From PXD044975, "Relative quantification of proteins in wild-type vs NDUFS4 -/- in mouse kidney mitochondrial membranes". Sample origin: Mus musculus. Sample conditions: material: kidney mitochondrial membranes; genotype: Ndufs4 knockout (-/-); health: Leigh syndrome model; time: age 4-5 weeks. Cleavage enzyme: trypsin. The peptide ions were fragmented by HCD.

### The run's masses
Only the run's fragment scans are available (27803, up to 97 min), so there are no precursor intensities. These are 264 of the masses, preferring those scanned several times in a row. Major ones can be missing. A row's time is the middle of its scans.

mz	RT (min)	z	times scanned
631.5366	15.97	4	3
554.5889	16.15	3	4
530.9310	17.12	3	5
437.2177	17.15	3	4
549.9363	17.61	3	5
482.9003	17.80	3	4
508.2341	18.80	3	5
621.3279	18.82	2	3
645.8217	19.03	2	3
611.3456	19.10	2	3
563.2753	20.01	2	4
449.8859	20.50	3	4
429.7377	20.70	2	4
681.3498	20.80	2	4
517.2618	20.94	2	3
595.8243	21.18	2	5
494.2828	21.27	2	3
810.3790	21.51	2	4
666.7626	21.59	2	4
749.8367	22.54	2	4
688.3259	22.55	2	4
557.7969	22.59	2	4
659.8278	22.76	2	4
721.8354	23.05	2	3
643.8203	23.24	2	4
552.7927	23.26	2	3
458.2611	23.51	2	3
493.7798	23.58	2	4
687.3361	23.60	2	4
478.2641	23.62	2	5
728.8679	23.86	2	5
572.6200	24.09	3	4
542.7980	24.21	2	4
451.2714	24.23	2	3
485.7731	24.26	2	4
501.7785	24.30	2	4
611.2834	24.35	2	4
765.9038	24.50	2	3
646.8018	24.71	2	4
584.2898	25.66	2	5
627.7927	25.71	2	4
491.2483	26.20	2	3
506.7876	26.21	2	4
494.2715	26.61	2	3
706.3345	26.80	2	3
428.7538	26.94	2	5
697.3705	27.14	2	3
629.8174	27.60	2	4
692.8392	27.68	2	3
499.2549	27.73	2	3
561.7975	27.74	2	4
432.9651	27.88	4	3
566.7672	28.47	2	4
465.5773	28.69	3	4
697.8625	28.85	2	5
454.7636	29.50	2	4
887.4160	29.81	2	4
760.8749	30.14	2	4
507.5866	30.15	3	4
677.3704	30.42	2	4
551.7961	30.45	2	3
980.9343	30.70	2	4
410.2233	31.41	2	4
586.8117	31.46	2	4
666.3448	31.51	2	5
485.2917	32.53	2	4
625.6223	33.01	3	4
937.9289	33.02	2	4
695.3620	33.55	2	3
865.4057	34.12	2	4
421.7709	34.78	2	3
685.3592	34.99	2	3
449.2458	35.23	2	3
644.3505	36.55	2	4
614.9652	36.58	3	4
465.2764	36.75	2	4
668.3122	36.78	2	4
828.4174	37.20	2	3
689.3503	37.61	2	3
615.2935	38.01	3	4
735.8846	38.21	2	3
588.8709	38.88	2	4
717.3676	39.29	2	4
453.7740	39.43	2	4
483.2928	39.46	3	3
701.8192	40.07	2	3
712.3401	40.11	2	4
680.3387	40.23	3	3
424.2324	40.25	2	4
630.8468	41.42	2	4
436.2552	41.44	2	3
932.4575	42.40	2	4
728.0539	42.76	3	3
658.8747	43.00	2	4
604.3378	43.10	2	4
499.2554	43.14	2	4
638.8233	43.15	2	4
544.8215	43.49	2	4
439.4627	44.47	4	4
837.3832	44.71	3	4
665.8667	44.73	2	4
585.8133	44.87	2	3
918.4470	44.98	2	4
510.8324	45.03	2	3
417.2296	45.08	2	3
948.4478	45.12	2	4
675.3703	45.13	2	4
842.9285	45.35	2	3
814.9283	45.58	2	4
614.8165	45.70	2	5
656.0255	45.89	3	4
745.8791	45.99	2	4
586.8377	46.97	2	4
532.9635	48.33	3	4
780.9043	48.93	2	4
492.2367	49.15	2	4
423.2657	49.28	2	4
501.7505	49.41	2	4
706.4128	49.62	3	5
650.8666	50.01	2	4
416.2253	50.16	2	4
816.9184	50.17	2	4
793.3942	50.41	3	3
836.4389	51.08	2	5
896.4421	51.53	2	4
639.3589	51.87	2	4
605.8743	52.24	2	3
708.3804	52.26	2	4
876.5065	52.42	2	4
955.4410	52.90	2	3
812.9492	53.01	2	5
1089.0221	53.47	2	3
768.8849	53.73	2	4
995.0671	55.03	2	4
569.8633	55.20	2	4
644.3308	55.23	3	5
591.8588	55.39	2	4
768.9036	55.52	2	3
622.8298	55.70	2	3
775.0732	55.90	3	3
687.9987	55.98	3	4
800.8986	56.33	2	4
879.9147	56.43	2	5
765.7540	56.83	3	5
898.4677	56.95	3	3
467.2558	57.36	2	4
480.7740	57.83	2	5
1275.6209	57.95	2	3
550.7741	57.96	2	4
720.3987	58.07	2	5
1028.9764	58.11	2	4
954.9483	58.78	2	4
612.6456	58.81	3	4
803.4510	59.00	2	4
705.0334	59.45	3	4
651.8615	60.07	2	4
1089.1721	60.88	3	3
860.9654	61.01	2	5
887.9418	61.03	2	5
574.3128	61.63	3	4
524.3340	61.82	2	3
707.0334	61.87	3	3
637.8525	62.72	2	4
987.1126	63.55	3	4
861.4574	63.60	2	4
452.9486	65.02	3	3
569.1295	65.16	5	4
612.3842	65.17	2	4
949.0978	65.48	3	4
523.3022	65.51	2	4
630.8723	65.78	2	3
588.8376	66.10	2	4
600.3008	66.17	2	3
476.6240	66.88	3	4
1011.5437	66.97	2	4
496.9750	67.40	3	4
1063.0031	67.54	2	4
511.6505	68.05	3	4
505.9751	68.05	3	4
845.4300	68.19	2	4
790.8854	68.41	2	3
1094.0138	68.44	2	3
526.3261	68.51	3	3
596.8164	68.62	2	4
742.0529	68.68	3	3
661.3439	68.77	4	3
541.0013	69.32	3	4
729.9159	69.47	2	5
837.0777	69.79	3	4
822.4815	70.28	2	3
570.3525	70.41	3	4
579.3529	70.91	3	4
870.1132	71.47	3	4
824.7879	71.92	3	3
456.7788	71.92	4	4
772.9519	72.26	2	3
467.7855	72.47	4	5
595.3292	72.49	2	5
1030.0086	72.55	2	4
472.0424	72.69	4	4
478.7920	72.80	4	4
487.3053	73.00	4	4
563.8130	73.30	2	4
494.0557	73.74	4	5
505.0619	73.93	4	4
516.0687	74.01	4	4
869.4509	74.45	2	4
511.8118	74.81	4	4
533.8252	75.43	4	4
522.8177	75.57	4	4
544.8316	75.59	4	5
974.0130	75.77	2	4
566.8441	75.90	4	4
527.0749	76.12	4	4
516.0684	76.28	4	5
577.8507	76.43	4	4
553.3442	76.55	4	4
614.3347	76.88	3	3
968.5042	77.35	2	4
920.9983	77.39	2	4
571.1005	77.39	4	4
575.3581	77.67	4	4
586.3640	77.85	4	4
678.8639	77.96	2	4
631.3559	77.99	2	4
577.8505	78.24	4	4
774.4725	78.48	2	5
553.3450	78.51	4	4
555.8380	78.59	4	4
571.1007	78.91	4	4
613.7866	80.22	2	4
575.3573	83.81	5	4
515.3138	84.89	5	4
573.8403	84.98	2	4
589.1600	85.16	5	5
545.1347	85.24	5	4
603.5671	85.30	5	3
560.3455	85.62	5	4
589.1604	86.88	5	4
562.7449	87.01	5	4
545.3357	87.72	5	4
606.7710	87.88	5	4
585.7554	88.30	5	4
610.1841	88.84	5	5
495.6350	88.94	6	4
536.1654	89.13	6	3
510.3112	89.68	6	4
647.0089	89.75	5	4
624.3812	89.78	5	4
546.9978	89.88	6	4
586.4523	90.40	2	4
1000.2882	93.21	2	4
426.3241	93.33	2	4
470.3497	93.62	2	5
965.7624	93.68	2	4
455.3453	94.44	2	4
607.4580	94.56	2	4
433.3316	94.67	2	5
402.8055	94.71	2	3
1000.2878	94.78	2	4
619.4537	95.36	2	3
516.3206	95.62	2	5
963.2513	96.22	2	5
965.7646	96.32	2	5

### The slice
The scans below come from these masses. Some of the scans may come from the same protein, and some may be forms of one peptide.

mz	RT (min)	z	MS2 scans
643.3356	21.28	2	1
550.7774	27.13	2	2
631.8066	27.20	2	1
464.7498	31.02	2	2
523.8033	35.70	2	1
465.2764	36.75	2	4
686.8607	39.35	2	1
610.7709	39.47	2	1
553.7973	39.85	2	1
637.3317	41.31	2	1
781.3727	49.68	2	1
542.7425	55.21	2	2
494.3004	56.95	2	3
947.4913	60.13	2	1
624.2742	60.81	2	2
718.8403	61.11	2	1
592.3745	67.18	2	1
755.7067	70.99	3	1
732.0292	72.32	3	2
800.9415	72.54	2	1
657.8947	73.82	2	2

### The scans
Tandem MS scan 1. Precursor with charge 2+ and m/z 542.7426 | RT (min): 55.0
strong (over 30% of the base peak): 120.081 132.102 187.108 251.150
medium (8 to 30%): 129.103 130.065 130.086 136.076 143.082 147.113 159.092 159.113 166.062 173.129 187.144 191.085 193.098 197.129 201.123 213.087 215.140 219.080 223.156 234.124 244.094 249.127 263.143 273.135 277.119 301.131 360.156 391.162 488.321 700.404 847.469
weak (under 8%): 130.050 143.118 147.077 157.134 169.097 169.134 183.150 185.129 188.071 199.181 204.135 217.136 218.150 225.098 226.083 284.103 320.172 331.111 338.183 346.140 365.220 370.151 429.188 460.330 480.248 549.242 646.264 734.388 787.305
Peak identities: immonium F 120.081, y1 132.102, immonium W 159.092, a2 249.127, y2 263.143, b2 277.119, b3 391.162, b5-H2O 646.264
Suggested sequence: FENWSASMI
Certainty: 0.95

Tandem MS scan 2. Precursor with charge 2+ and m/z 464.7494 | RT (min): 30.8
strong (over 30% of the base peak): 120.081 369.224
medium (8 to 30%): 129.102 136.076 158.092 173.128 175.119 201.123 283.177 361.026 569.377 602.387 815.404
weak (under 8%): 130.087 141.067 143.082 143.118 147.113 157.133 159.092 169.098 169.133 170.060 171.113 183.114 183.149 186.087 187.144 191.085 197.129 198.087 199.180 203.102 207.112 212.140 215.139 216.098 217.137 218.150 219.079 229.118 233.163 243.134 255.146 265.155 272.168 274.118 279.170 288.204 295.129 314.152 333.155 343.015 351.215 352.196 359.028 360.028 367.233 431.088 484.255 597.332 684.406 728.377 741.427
Peak identities: y1-NH3 158.092, a2 173.128, y1 175.119, b2-H2O 183.114, int. SM-CO 191.085, b2 201.123, int. SM 219.079, int. ID 229.118, y2-NH3 255.146, y2 272.168, b3-H2O 314.152, y3-H2O 351.215, y3-NH3 352.196, y3 369.224, y4 484.255, y5 597.332, y6 728.377, y7 815.404
Suggested sequence: ISMIDPPR
Certainty: 0.80
Competing matches: LSMIDPPR (0.20)

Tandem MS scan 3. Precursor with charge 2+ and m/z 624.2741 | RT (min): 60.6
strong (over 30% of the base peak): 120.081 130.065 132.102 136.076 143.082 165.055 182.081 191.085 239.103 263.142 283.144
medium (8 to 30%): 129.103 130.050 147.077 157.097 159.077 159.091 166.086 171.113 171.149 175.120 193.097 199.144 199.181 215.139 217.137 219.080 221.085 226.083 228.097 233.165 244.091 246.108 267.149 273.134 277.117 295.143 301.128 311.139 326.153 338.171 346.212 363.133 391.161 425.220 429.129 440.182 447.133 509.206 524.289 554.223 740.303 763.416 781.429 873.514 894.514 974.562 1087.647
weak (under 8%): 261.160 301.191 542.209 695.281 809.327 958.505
Relative to scan 1, this peptide measures about 163.06 Da heavier. Shared peaks include scan 1's y1 and y2. Shifted by that mass: scan 1's b2 to 440.182 (b3 here), b3 to 554.223 (b4 here).
Peak identities: immonium F 120.081, y1 132.102, immonium Y 136.076, immonium W 159.091, int. SAS-H2O 228.097, int. SAS 246.108, y2 263.142, a2 283.144, b2 311.139, int. FEN 391.161, b3 440.182, b4 554.223, b5 740.303, b6-H2O 809.327
Suggested sequence: YFENWSASMI
Certainty: 0.99

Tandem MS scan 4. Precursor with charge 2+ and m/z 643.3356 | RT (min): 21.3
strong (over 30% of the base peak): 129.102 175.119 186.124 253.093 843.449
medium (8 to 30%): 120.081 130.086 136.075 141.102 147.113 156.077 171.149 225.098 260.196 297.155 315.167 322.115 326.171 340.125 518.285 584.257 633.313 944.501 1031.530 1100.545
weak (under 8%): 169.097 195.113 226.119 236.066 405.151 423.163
Peak identities: y1-H2O 129.102, y1-NH3 130.086, y1 147.113, b2-NH3 169.097, b2 186.124, y2 260.196, b3-H2O 297.155, b3 315.167, int. PLD 326.171, y4 518.285, int. PLDEE 584.257, y5 633.313, y7 843.449, y9 1100.545
Suggested sequence: GKEQPLDEELK
Certainty: 0.99

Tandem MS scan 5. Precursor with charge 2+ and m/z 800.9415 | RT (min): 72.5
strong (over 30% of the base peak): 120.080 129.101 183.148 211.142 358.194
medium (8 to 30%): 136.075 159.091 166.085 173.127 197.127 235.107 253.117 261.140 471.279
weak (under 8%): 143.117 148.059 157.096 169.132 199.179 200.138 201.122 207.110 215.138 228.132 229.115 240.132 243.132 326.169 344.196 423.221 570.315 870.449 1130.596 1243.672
Peak identities: immonium F 120.080, y1 148.059, immonium W 159.091, b2 200.138, y2-H2O 243.132, y2 261.140, y3 358.194, y4 471.279, b6 570.315, b8 870.449, b10 1130.596, b11 1243.672
Suggested sequence: AKAEGLWNLFLPLE
Certainty: 0.99

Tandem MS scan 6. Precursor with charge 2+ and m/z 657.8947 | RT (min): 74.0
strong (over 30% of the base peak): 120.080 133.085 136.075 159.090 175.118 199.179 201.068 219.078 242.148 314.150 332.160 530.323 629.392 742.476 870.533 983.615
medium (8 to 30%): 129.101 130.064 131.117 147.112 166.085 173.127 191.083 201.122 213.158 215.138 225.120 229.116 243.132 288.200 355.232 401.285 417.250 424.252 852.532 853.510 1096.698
Peak identities: int. SL-CO 173.127, y1 175.118, a2 191.083, b2-H2O 201.068, int. SL 201.122, int. LV 213.158, int. EI-CO 215.138, b2 219.078, int. EI-H2O 225.120, int. VE 229.116, int. LQ 242.148, int. EI 243.132, y2 288.200, b3-H2O 314.150, b3 332.160, int. LLQ 355.232, y3 401.285, y4 530.323, y5 629.392, y6 742.476, y7-NH3 853.510, y7 870.533, y8 983.615, y9 1096.698
Suggested sequence: MSLLQLVEILR
Certainty: 0.99

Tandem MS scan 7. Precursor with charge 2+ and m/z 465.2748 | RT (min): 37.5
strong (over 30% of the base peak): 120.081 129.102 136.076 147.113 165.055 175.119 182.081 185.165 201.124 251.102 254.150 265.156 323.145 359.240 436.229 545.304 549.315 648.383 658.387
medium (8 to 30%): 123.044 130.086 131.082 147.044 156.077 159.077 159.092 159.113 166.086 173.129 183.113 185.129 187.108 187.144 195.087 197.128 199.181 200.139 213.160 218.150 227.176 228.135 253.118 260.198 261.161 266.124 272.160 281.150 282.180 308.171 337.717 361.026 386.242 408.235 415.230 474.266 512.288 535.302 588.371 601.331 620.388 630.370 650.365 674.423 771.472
Peak identities: a2 131.082, b2 159.077, y1 175.119, b3-H2O 254.150, b3 272.160, y3 359.240, y7++ 386.242, y4 474.266, y5 545.304, y6 658.387, y7 771.472
Suggested sequence: GTILADIAR
Certainty: 0.99

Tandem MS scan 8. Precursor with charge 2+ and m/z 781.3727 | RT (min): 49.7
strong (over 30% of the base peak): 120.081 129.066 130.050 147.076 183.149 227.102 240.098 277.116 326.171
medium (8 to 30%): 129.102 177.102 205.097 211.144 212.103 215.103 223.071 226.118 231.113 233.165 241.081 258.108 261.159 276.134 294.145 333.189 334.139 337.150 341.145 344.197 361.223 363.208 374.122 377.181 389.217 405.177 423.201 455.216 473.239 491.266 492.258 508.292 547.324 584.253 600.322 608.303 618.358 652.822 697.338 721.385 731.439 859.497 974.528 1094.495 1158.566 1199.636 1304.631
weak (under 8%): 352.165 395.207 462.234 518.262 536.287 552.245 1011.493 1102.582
Peak identities: immonium F 120.081, y1-H2O 129.066, y1-NH3 130.050, y1 147.076, b2-H2O 240.098, b2-NH3 241.081, b2 258.108, y2-H2O 276.134, y2-NH3 277.116, y2 294.145, int. PLD 326.171, int. DAF 334.139, b3-H2O 337.150, int. DEE 374.122, int. PLDE 455.216, int. KDAF 462.234, int. PLDEE 584.253, y5 608.303, y11++ 652.822, int. PLDEEL 697.338, y6 721.385, y9 1094.495, y11 1304.631
Suggested sequence: EQPLDEELKDAFQ
Certainty: 0.99

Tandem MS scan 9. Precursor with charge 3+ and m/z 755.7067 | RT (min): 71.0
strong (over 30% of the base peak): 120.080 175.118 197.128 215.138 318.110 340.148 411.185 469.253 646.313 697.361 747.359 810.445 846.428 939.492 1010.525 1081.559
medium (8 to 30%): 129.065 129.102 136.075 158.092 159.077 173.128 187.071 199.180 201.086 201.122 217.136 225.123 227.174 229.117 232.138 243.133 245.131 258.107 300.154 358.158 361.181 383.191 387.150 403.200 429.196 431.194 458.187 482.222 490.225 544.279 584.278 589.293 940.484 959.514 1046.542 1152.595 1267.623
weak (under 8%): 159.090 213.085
Peak identities: immonium F 120.080, y1-NH3 158.092, a2 159.077, y1 175.118, b2 187.071, y2 232.138, b3 318.110, int. VEE-H2O 340.148, int. VEE 358.158, y3 361.181, a4 403.200, b4 431.194, int. LDDN 458.187, y4 490.225, b5 544.279, y5 589.293, y6 646.313, y7 747.359, y8 846.428, y9 959.514, y10 1046.542
Suggested sequence: ADMILLDDNFASIVTGVEEGR
Certainty: 0.99

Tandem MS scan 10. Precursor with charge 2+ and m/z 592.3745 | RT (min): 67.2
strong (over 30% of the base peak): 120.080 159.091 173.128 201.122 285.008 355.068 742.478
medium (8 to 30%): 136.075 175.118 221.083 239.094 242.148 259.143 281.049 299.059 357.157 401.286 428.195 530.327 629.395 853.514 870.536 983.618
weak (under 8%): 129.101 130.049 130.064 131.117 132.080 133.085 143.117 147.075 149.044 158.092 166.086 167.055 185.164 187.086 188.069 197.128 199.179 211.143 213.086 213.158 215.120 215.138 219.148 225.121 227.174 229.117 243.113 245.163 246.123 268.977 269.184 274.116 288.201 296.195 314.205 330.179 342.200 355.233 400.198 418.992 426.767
Compared with scan 6, this peptide measures about 131.04 Da lighter. Shared peaks include scan 6's y1, y2, y3, y4, y5, y6, y7 and y8. Shifted by that mass: that scan's b3 to 201.122 (b2 here).
Peak identities: y1-NH3 158.092, a2 173.128, y1 175.118, b2 201.122, y2 288.201, b3-H2O 296.195, b3 314.205, int. LVE 342.200, int. LLQ 355.233, y3 401.286, y7-H2O++ 426.767, y4 530.327, y5 629.395, y6 742.478, y7-NH3 853.514, y7 870.536, y8 983.618
Suggested sequence: SLLQLVEILR
Certainty: 0.99

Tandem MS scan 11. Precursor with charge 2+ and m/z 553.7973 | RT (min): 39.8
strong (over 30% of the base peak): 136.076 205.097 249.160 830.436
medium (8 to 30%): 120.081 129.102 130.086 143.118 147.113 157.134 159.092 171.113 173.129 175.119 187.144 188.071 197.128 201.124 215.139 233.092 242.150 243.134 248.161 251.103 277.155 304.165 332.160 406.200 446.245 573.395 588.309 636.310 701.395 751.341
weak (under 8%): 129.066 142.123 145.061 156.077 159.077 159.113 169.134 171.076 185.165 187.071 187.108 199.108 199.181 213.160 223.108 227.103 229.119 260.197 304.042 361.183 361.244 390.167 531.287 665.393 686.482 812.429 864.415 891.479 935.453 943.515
Peak identities: immonium Y 136.076, int. LG-CO 143.118, int. GE-CO 159.077, int. LG 171.113, y1 175.119, int. GE 187.071, int. LE-CO 215.139, int. LE 243.134, a2 249.160, b2 277.155, y2 304.165, y3 361.183, b3 406.200, y5 531.287, y6 588.309, y7 701.395, y8-H2O 812.429, y8 830.436, y9 943.515
Suggested sequence: YLELGGLGER
Certainty: 0.50
Competing matches: YIELGGLGER (0.50)

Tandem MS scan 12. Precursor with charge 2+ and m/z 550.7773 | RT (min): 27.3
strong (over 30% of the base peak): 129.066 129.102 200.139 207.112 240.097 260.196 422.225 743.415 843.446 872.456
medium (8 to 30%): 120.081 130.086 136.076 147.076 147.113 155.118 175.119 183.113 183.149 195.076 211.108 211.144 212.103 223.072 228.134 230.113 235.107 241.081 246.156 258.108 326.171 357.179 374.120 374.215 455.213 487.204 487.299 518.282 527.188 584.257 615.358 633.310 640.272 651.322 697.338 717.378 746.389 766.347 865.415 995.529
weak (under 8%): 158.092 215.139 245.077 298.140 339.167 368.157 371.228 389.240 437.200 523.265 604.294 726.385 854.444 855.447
Relative to scan 4, the neutral mass is about 185.12 Da lighter. Shared peaks include that scan's y1, y2, y4, y5 and y7.
Peak identities: y1-H2O 129.102, y1-NH3 130.086, y1 147.113, a2 230.113, b2-H2O 240.097, b2-NH3 241.081, b2 258.108, y2 260.196, int. PLD 326.171, y3-H2O 371.228, int. DEE 374.120, y3 389.240, y7++ 422.225, int. PLDE 455.213, int. LDEE 487.204, y4 518.282, int. PLDEE 584.257, y5 633.310, int. PLDEEL 697.338, y6 746.389, y7 843.446
Suggested sequence: EQPLDEELK
Certainty: 0.99

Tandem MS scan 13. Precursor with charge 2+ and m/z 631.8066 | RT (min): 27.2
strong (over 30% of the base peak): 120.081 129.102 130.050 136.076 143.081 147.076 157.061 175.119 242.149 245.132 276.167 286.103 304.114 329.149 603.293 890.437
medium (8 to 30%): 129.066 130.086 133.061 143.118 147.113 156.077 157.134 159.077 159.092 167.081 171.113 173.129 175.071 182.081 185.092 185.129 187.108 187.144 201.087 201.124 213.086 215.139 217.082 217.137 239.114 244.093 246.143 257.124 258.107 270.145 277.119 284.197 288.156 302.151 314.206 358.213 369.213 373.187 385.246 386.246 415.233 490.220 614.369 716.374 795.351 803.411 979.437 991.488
Peak identities: b2 143.081, y1 175.119, y5 603.293, y6 716.374, y7 803.411, y8 890.437, y9 991.488
Suggested sequence: AAETSSIPAMER
Certainty: 0.99

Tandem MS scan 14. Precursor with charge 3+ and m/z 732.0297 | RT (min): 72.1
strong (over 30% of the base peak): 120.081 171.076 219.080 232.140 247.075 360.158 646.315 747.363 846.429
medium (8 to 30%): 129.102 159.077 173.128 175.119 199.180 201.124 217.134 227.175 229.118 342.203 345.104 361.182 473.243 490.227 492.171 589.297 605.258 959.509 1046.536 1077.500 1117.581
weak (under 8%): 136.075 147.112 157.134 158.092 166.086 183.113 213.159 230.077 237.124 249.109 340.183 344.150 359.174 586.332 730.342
Relative to scan 9, the neutral mass is about 71.03 Da lighter. Shared peaks include scan 9's y3, y4, y5, y6, y7, y8, y9 and y10. Shifted by that mass: that scan's b3 to 247.075 (b2 here), b4 to 360.158 (b3 here), b5 to 473.243 (b4 here).
Peak identities: immonium F 120.081, y1-NH3 158.092, int. AS 159.077, int. SI-CO 173.128, y1 175.119, int. SI-H2O 183.113, int. IL-CO 199.180, int. SI 201.124, int. IV 213.159, a2 219.080, int. IL 227.175, int. LD 229.118, int. DN 230.077, y2 232.140, b2 247.075, int. LLD 342.203, int. DDN 345.104, b3 360.158, y3 361.182, b4 473.243, y4 490.227, int. DDNF 492.171, b5 586.332, y5 589.297, y6 646.315, y7-NH3 730.342, y7 747.363, y8 846.429, y9 959.509, y10 1046.536, b9 1077.500, y11 1117.581
Suggested sequence: DMILLDDNFASIVTGVEEGR
Certainty: 0.99

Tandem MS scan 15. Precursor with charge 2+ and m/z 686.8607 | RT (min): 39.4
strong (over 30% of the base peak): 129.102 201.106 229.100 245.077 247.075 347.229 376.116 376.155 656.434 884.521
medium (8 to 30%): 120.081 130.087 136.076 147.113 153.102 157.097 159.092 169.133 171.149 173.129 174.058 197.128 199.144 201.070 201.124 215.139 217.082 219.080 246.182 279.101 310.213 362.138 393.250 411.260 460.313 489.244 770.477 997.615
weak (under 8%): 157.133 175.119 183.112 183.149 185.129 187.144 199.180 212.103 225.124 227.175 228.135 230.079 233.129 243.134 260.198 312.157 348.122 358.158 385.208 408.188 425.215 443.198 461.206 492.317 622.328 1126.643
Peak identities: y1-H2O 129.102, y1-NH3 130.087, y1 147.113, a2 219.080, y2 246.182, b2 247.075, int. PVL 310.213, y3 347.229, a3 348.122, int. DEI 358.158, b3 376.116, int. PVLT 411.260, int. NNPV 425.215, y4 460.313, y6 656.434, y7 770.477, y8 884.521, y10 1126.643
Suggested sequence: MDEINNPVLTVK
Certainty: 0.99

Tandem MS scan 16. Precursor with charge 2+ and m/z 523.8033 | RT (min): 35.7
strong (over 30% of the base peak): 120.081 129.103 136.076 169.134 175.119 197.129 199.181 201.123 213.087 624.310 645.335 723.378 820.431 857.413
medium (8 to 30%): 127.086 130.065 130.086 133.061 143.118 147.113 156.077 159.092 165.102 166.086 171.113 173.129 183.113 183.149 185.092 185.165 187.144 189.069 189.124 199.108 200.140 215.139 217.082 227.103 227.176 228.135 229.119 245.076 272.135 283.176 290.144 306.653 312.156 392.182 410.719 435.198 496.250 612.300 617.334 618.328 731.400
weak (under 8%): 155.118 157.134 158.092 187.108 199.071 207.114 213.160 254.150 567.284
Peak identities: immonium F 120.081, y1-NH3 158.092, y1 175.119, a2 199.181, b2 227.176, int. VGA 228.135, int. PVG 254.150, y8++ 410.719, y4 496.250, y5 567.284, y6 624.310, y7 723.378, y8 820.431
Suggested sequence: ILPVGASSFR
Certainty: 0.99

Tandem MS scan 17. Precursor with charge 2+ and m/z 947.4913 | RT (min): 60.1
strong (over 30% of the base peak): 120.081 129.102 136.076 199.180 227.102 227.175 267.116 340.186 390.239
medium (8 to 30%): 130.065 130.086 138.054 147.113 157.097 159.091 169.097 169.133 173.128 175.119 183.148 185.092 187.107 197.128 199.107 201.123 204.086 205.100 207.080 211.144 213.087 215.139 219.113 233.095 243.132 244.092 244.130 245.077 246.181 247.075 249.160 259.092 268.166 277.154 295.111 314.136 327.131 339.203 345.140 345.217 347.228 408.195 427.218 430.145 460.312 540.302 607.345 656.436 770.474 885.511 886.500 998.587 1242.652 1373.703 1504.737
Relative to scan 15, this peptide measures about 521.26 Da heavier. The peaks in common include that scan's y1, y2, y3, y4, y6 and y7.
Peak identities: y1-H2O 129.102, y1-NH3 130.086, immonium Y 136.076, y1 147.113, a2 199.180, b2 227.175, y2 246.181, int. N[Deamidated]NP 327.131, y3 347.228, b3 390.239, int. LYM 408.195, y4 460.312, y6 656.436, y7 770.474, y8 885.511, y9 998.587, y11 1242.652, y12 1373.703, y13 1504.737
Suggested sequence: ILYMMDEIN[Deamidated]NPVLTVK
Certainty: 0.95

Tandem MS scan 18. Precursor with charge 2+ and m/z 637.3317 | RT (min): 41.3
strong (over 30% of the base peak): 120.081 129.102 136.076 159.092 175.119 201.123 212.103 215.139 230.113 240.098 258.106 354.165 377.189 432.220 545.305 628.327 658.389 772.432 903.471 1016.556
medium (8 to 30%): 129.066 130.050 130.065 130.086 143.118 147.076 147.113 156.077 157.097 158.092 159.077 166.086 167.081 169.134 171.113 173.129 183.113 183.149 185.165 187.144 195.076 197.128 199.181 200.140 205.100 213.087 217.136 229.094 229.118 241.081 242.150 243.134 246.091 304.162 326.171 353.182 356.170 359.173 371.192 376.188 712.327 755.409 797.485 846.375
Peak identities: y1-H2O 129.102, y1-NH3 130.086, y1 147.113, a2 230.113, b2-H2O 240.098, b2-NH3 241.081, b2 258.106, b3-H2O 353.182, b3-NH3 354.165, b3 371.192, b5 628.327, y7 903.471, y8 1016.556
Suggested sequence: QELEKQEELK
Certainty: 0.85

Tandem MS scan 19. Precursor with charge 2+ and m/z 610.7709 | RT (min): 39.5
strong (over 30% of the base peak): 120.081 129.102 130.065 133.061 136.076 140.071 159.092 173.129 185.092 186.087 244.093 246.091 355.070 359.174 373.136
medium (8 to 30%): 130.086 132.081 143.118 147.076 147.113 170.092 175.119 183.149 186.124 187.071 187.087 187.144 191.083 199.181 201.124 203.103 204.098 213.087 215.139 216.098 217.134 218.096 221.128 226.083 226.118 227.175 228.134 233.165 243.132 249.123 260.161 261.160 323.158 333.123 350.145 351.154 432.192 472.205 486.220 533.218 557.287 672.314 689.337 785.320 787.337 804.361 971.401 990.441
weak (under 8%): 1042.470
Peak identities: y1 133.061, immonium W 159.092, a2 203.103, b2-H2O 213.087, y4-NH3 557.287, y5-NH3 672.314, y5 689.337, b6-H2O 785.320, y6-NH3 787.337, y6 804.361, b7-H2O 971.401, y7 990.441
Suggested sequence: ETWDDRWVN
Certainty: 0.99

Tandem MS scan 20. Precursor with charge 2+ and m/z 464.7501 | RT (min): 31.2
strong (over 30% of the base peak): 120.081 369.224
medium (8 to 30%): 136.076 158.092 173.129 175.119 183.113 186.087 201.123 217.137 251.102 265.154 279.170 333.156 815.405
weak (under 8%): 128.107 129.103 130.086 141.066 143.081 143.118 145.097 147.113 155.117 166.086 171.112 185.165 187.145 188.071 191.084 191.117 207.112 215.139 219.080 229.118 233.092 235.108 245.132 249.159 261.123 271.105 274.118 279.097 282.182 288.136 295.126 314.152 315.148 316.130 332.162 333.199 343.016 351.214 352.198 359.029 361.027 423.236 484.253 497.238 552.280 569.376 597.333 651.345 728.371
Peak identities: y1-NH3 158.092, a2 173.129, y1 175.119, b2-H2O 183.113, int. SM-CO 191.084, b2 201.123, int. MI-CO 217.137, int. SM 219.080, int. ID 229.118, int. MI 245.132, b3-H2O 314.152, b3 332.162, y3-H2O 351.214, y3-NH3 352.198, y3 369.224, y4 484.253, y5 597.333, y6 728.371, y7 815.405
Suggested sequence: ISMIDPPR
Certainty: 0.80
Competing matches: LSMIDPPR (0.20)

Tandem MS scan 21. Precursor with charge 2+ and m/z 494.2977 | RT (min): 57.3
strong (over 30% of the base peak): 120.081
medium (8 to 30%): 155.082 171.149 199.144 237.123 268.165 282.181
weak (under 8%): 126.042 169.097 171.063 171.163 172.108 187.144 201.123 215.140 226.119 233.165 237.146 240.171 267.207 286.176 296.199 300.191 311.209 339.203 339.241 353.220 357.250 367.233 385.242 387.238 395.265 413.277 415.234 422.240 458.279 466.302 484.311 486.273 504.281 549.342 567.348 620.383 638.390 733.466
Peak identities: immonium F 120.081, int. PG 155.082, int. AP 169.097, a2 171.149, int. TI-CO 187.144, b2 199.144, int. VT 201.123, int. TI 215.140, int. APG 226.119, y2 237.123, int. PGL 268.165, b3-H2O 282.181, int. TIA 286.176, b3 300.191, int. IAPG 339.203, int. VTIA 385.242, b4-H2O 395.265, b4 413.277, int. PGLF 415.234, b5-H2O 466.302, b5 484.311, y5 504.281, b7 638.390, b8-H2O 733.466
Suggested sequence: VVTIAPGLFA
Certainty: 0.99

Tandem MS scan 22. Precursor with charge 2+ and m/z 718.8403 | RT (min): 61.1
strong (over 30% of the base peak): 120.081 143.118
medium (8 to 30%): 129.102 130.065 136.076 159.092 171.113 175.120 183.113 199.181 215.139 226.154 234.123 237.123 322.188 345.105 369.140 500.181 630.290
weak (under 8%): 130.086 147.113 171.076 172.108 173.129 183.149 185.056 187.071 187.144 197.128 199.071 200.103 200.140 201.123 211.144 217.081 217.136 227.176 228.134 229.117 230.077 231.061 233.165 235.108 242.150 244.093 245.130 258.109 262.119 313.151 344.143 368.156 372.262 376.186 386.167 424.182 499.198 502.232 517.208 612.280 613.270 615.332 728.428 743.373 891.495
Peak identities: immonium F 120.081, a2 172.108, b2 200.103, y2 237.123, int. AAD 258.109, int. LDD 344.143, int. DDN 345.105, b4-H2O 368.156, b4-NH3 369.140, b4 386.167, b5-H2O 499.198, b5-NH3 500.181, b5 517.208, b6-H2O 612.280, b6-NH3 613.270, b6 630.290, b7 743.373
Suggested sequence: QAADMILLDDNFA
Certainty: 0.99

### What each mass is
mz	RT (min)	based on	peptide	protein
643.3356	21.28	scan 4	GKEQPLDEELK	Atp1a1
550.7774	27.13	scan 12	EQPLDEELK	Atp1a1
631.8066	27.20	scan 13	AAETSSIPAMER	Acad10
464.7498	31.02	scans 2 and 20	ISMIDPPR (I or L uncertain)	Atp1a1 (or a close relative)
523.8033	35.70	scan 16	ILPVGASSFR	Eno1
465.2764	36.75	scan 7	GTILADIAR	Acad10
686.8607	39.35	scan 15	MDEINNPVLTVK	Mtco2
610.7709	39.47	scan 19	ETWDDRWVN	Atp1a1
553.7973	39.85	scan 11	YLELGGLGER (I or L uncertain)	Atp1a1 (or a close relative)
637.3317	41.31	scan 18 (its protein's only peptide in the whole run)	QELEKQEELK	Cand2 (rests on one peptide)
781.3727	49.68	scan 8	EQPLDEELKDAFQ	Atp1a1
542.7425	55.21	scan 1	FENWSASMI	Mtco2
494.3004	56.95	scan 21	VVTIAPGLFA	Hsd17b10
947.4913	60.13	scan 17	ILYMMDEIN[Deamidated]NPVLTVK	Mtco2
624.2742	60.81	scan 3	YFENWSASMI	Mtco2
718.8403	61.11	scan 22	QAADMILLDDNFA	Atp1a1 (or a close relative)
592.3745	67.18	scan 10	SLLQLVEILR	Myo1c
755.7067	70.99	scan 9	ADMILLDDNFASIVTGVEEGR	Atp1a1 (or a close relative)
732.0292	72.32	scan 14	DMILLDDNFASIVTGVEEGR	Atp1a1 (or a close relative)
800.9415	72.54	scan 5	AKAEGLWNLFLPLE	Acad10
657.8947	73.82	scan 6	MSLLQLVEILR	Myo1c

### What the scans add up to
- Scans 1, 3, 15 and 17: 4 peptides of Cytochrome c oxidase subunit 2 (Mtco2, P00405). These scans cover residues 83-98 and 218-227 of its 227 residues.
- Scans 2, 4, 8, 9, 11, 12, 14, 19, 20 and 22: 9 peptides of Sodium/potassium-transporting ATPase subunit alpha-1 (Atp1a1, Q8VDN2). These scans cover residues 525-539, 542-551, 589-596, 744-766 and 888-896 of its 1023 residues. 5 of the peptides could also come from a close relative.
- Scans 5, 7 and 13: 3 peptides of Acyl-CoA dehydrogenase family member 10 (Acad10, Q8K370). These scans cover residues 431-442, 708-721 and 954-962 of its 1069 residues.
- Scans 6 and 10: 2 peptides of Unconventional myosin-Ic (Myo1c, Q9WTI7). These scans cover residues 606-616 of its 1063 residues.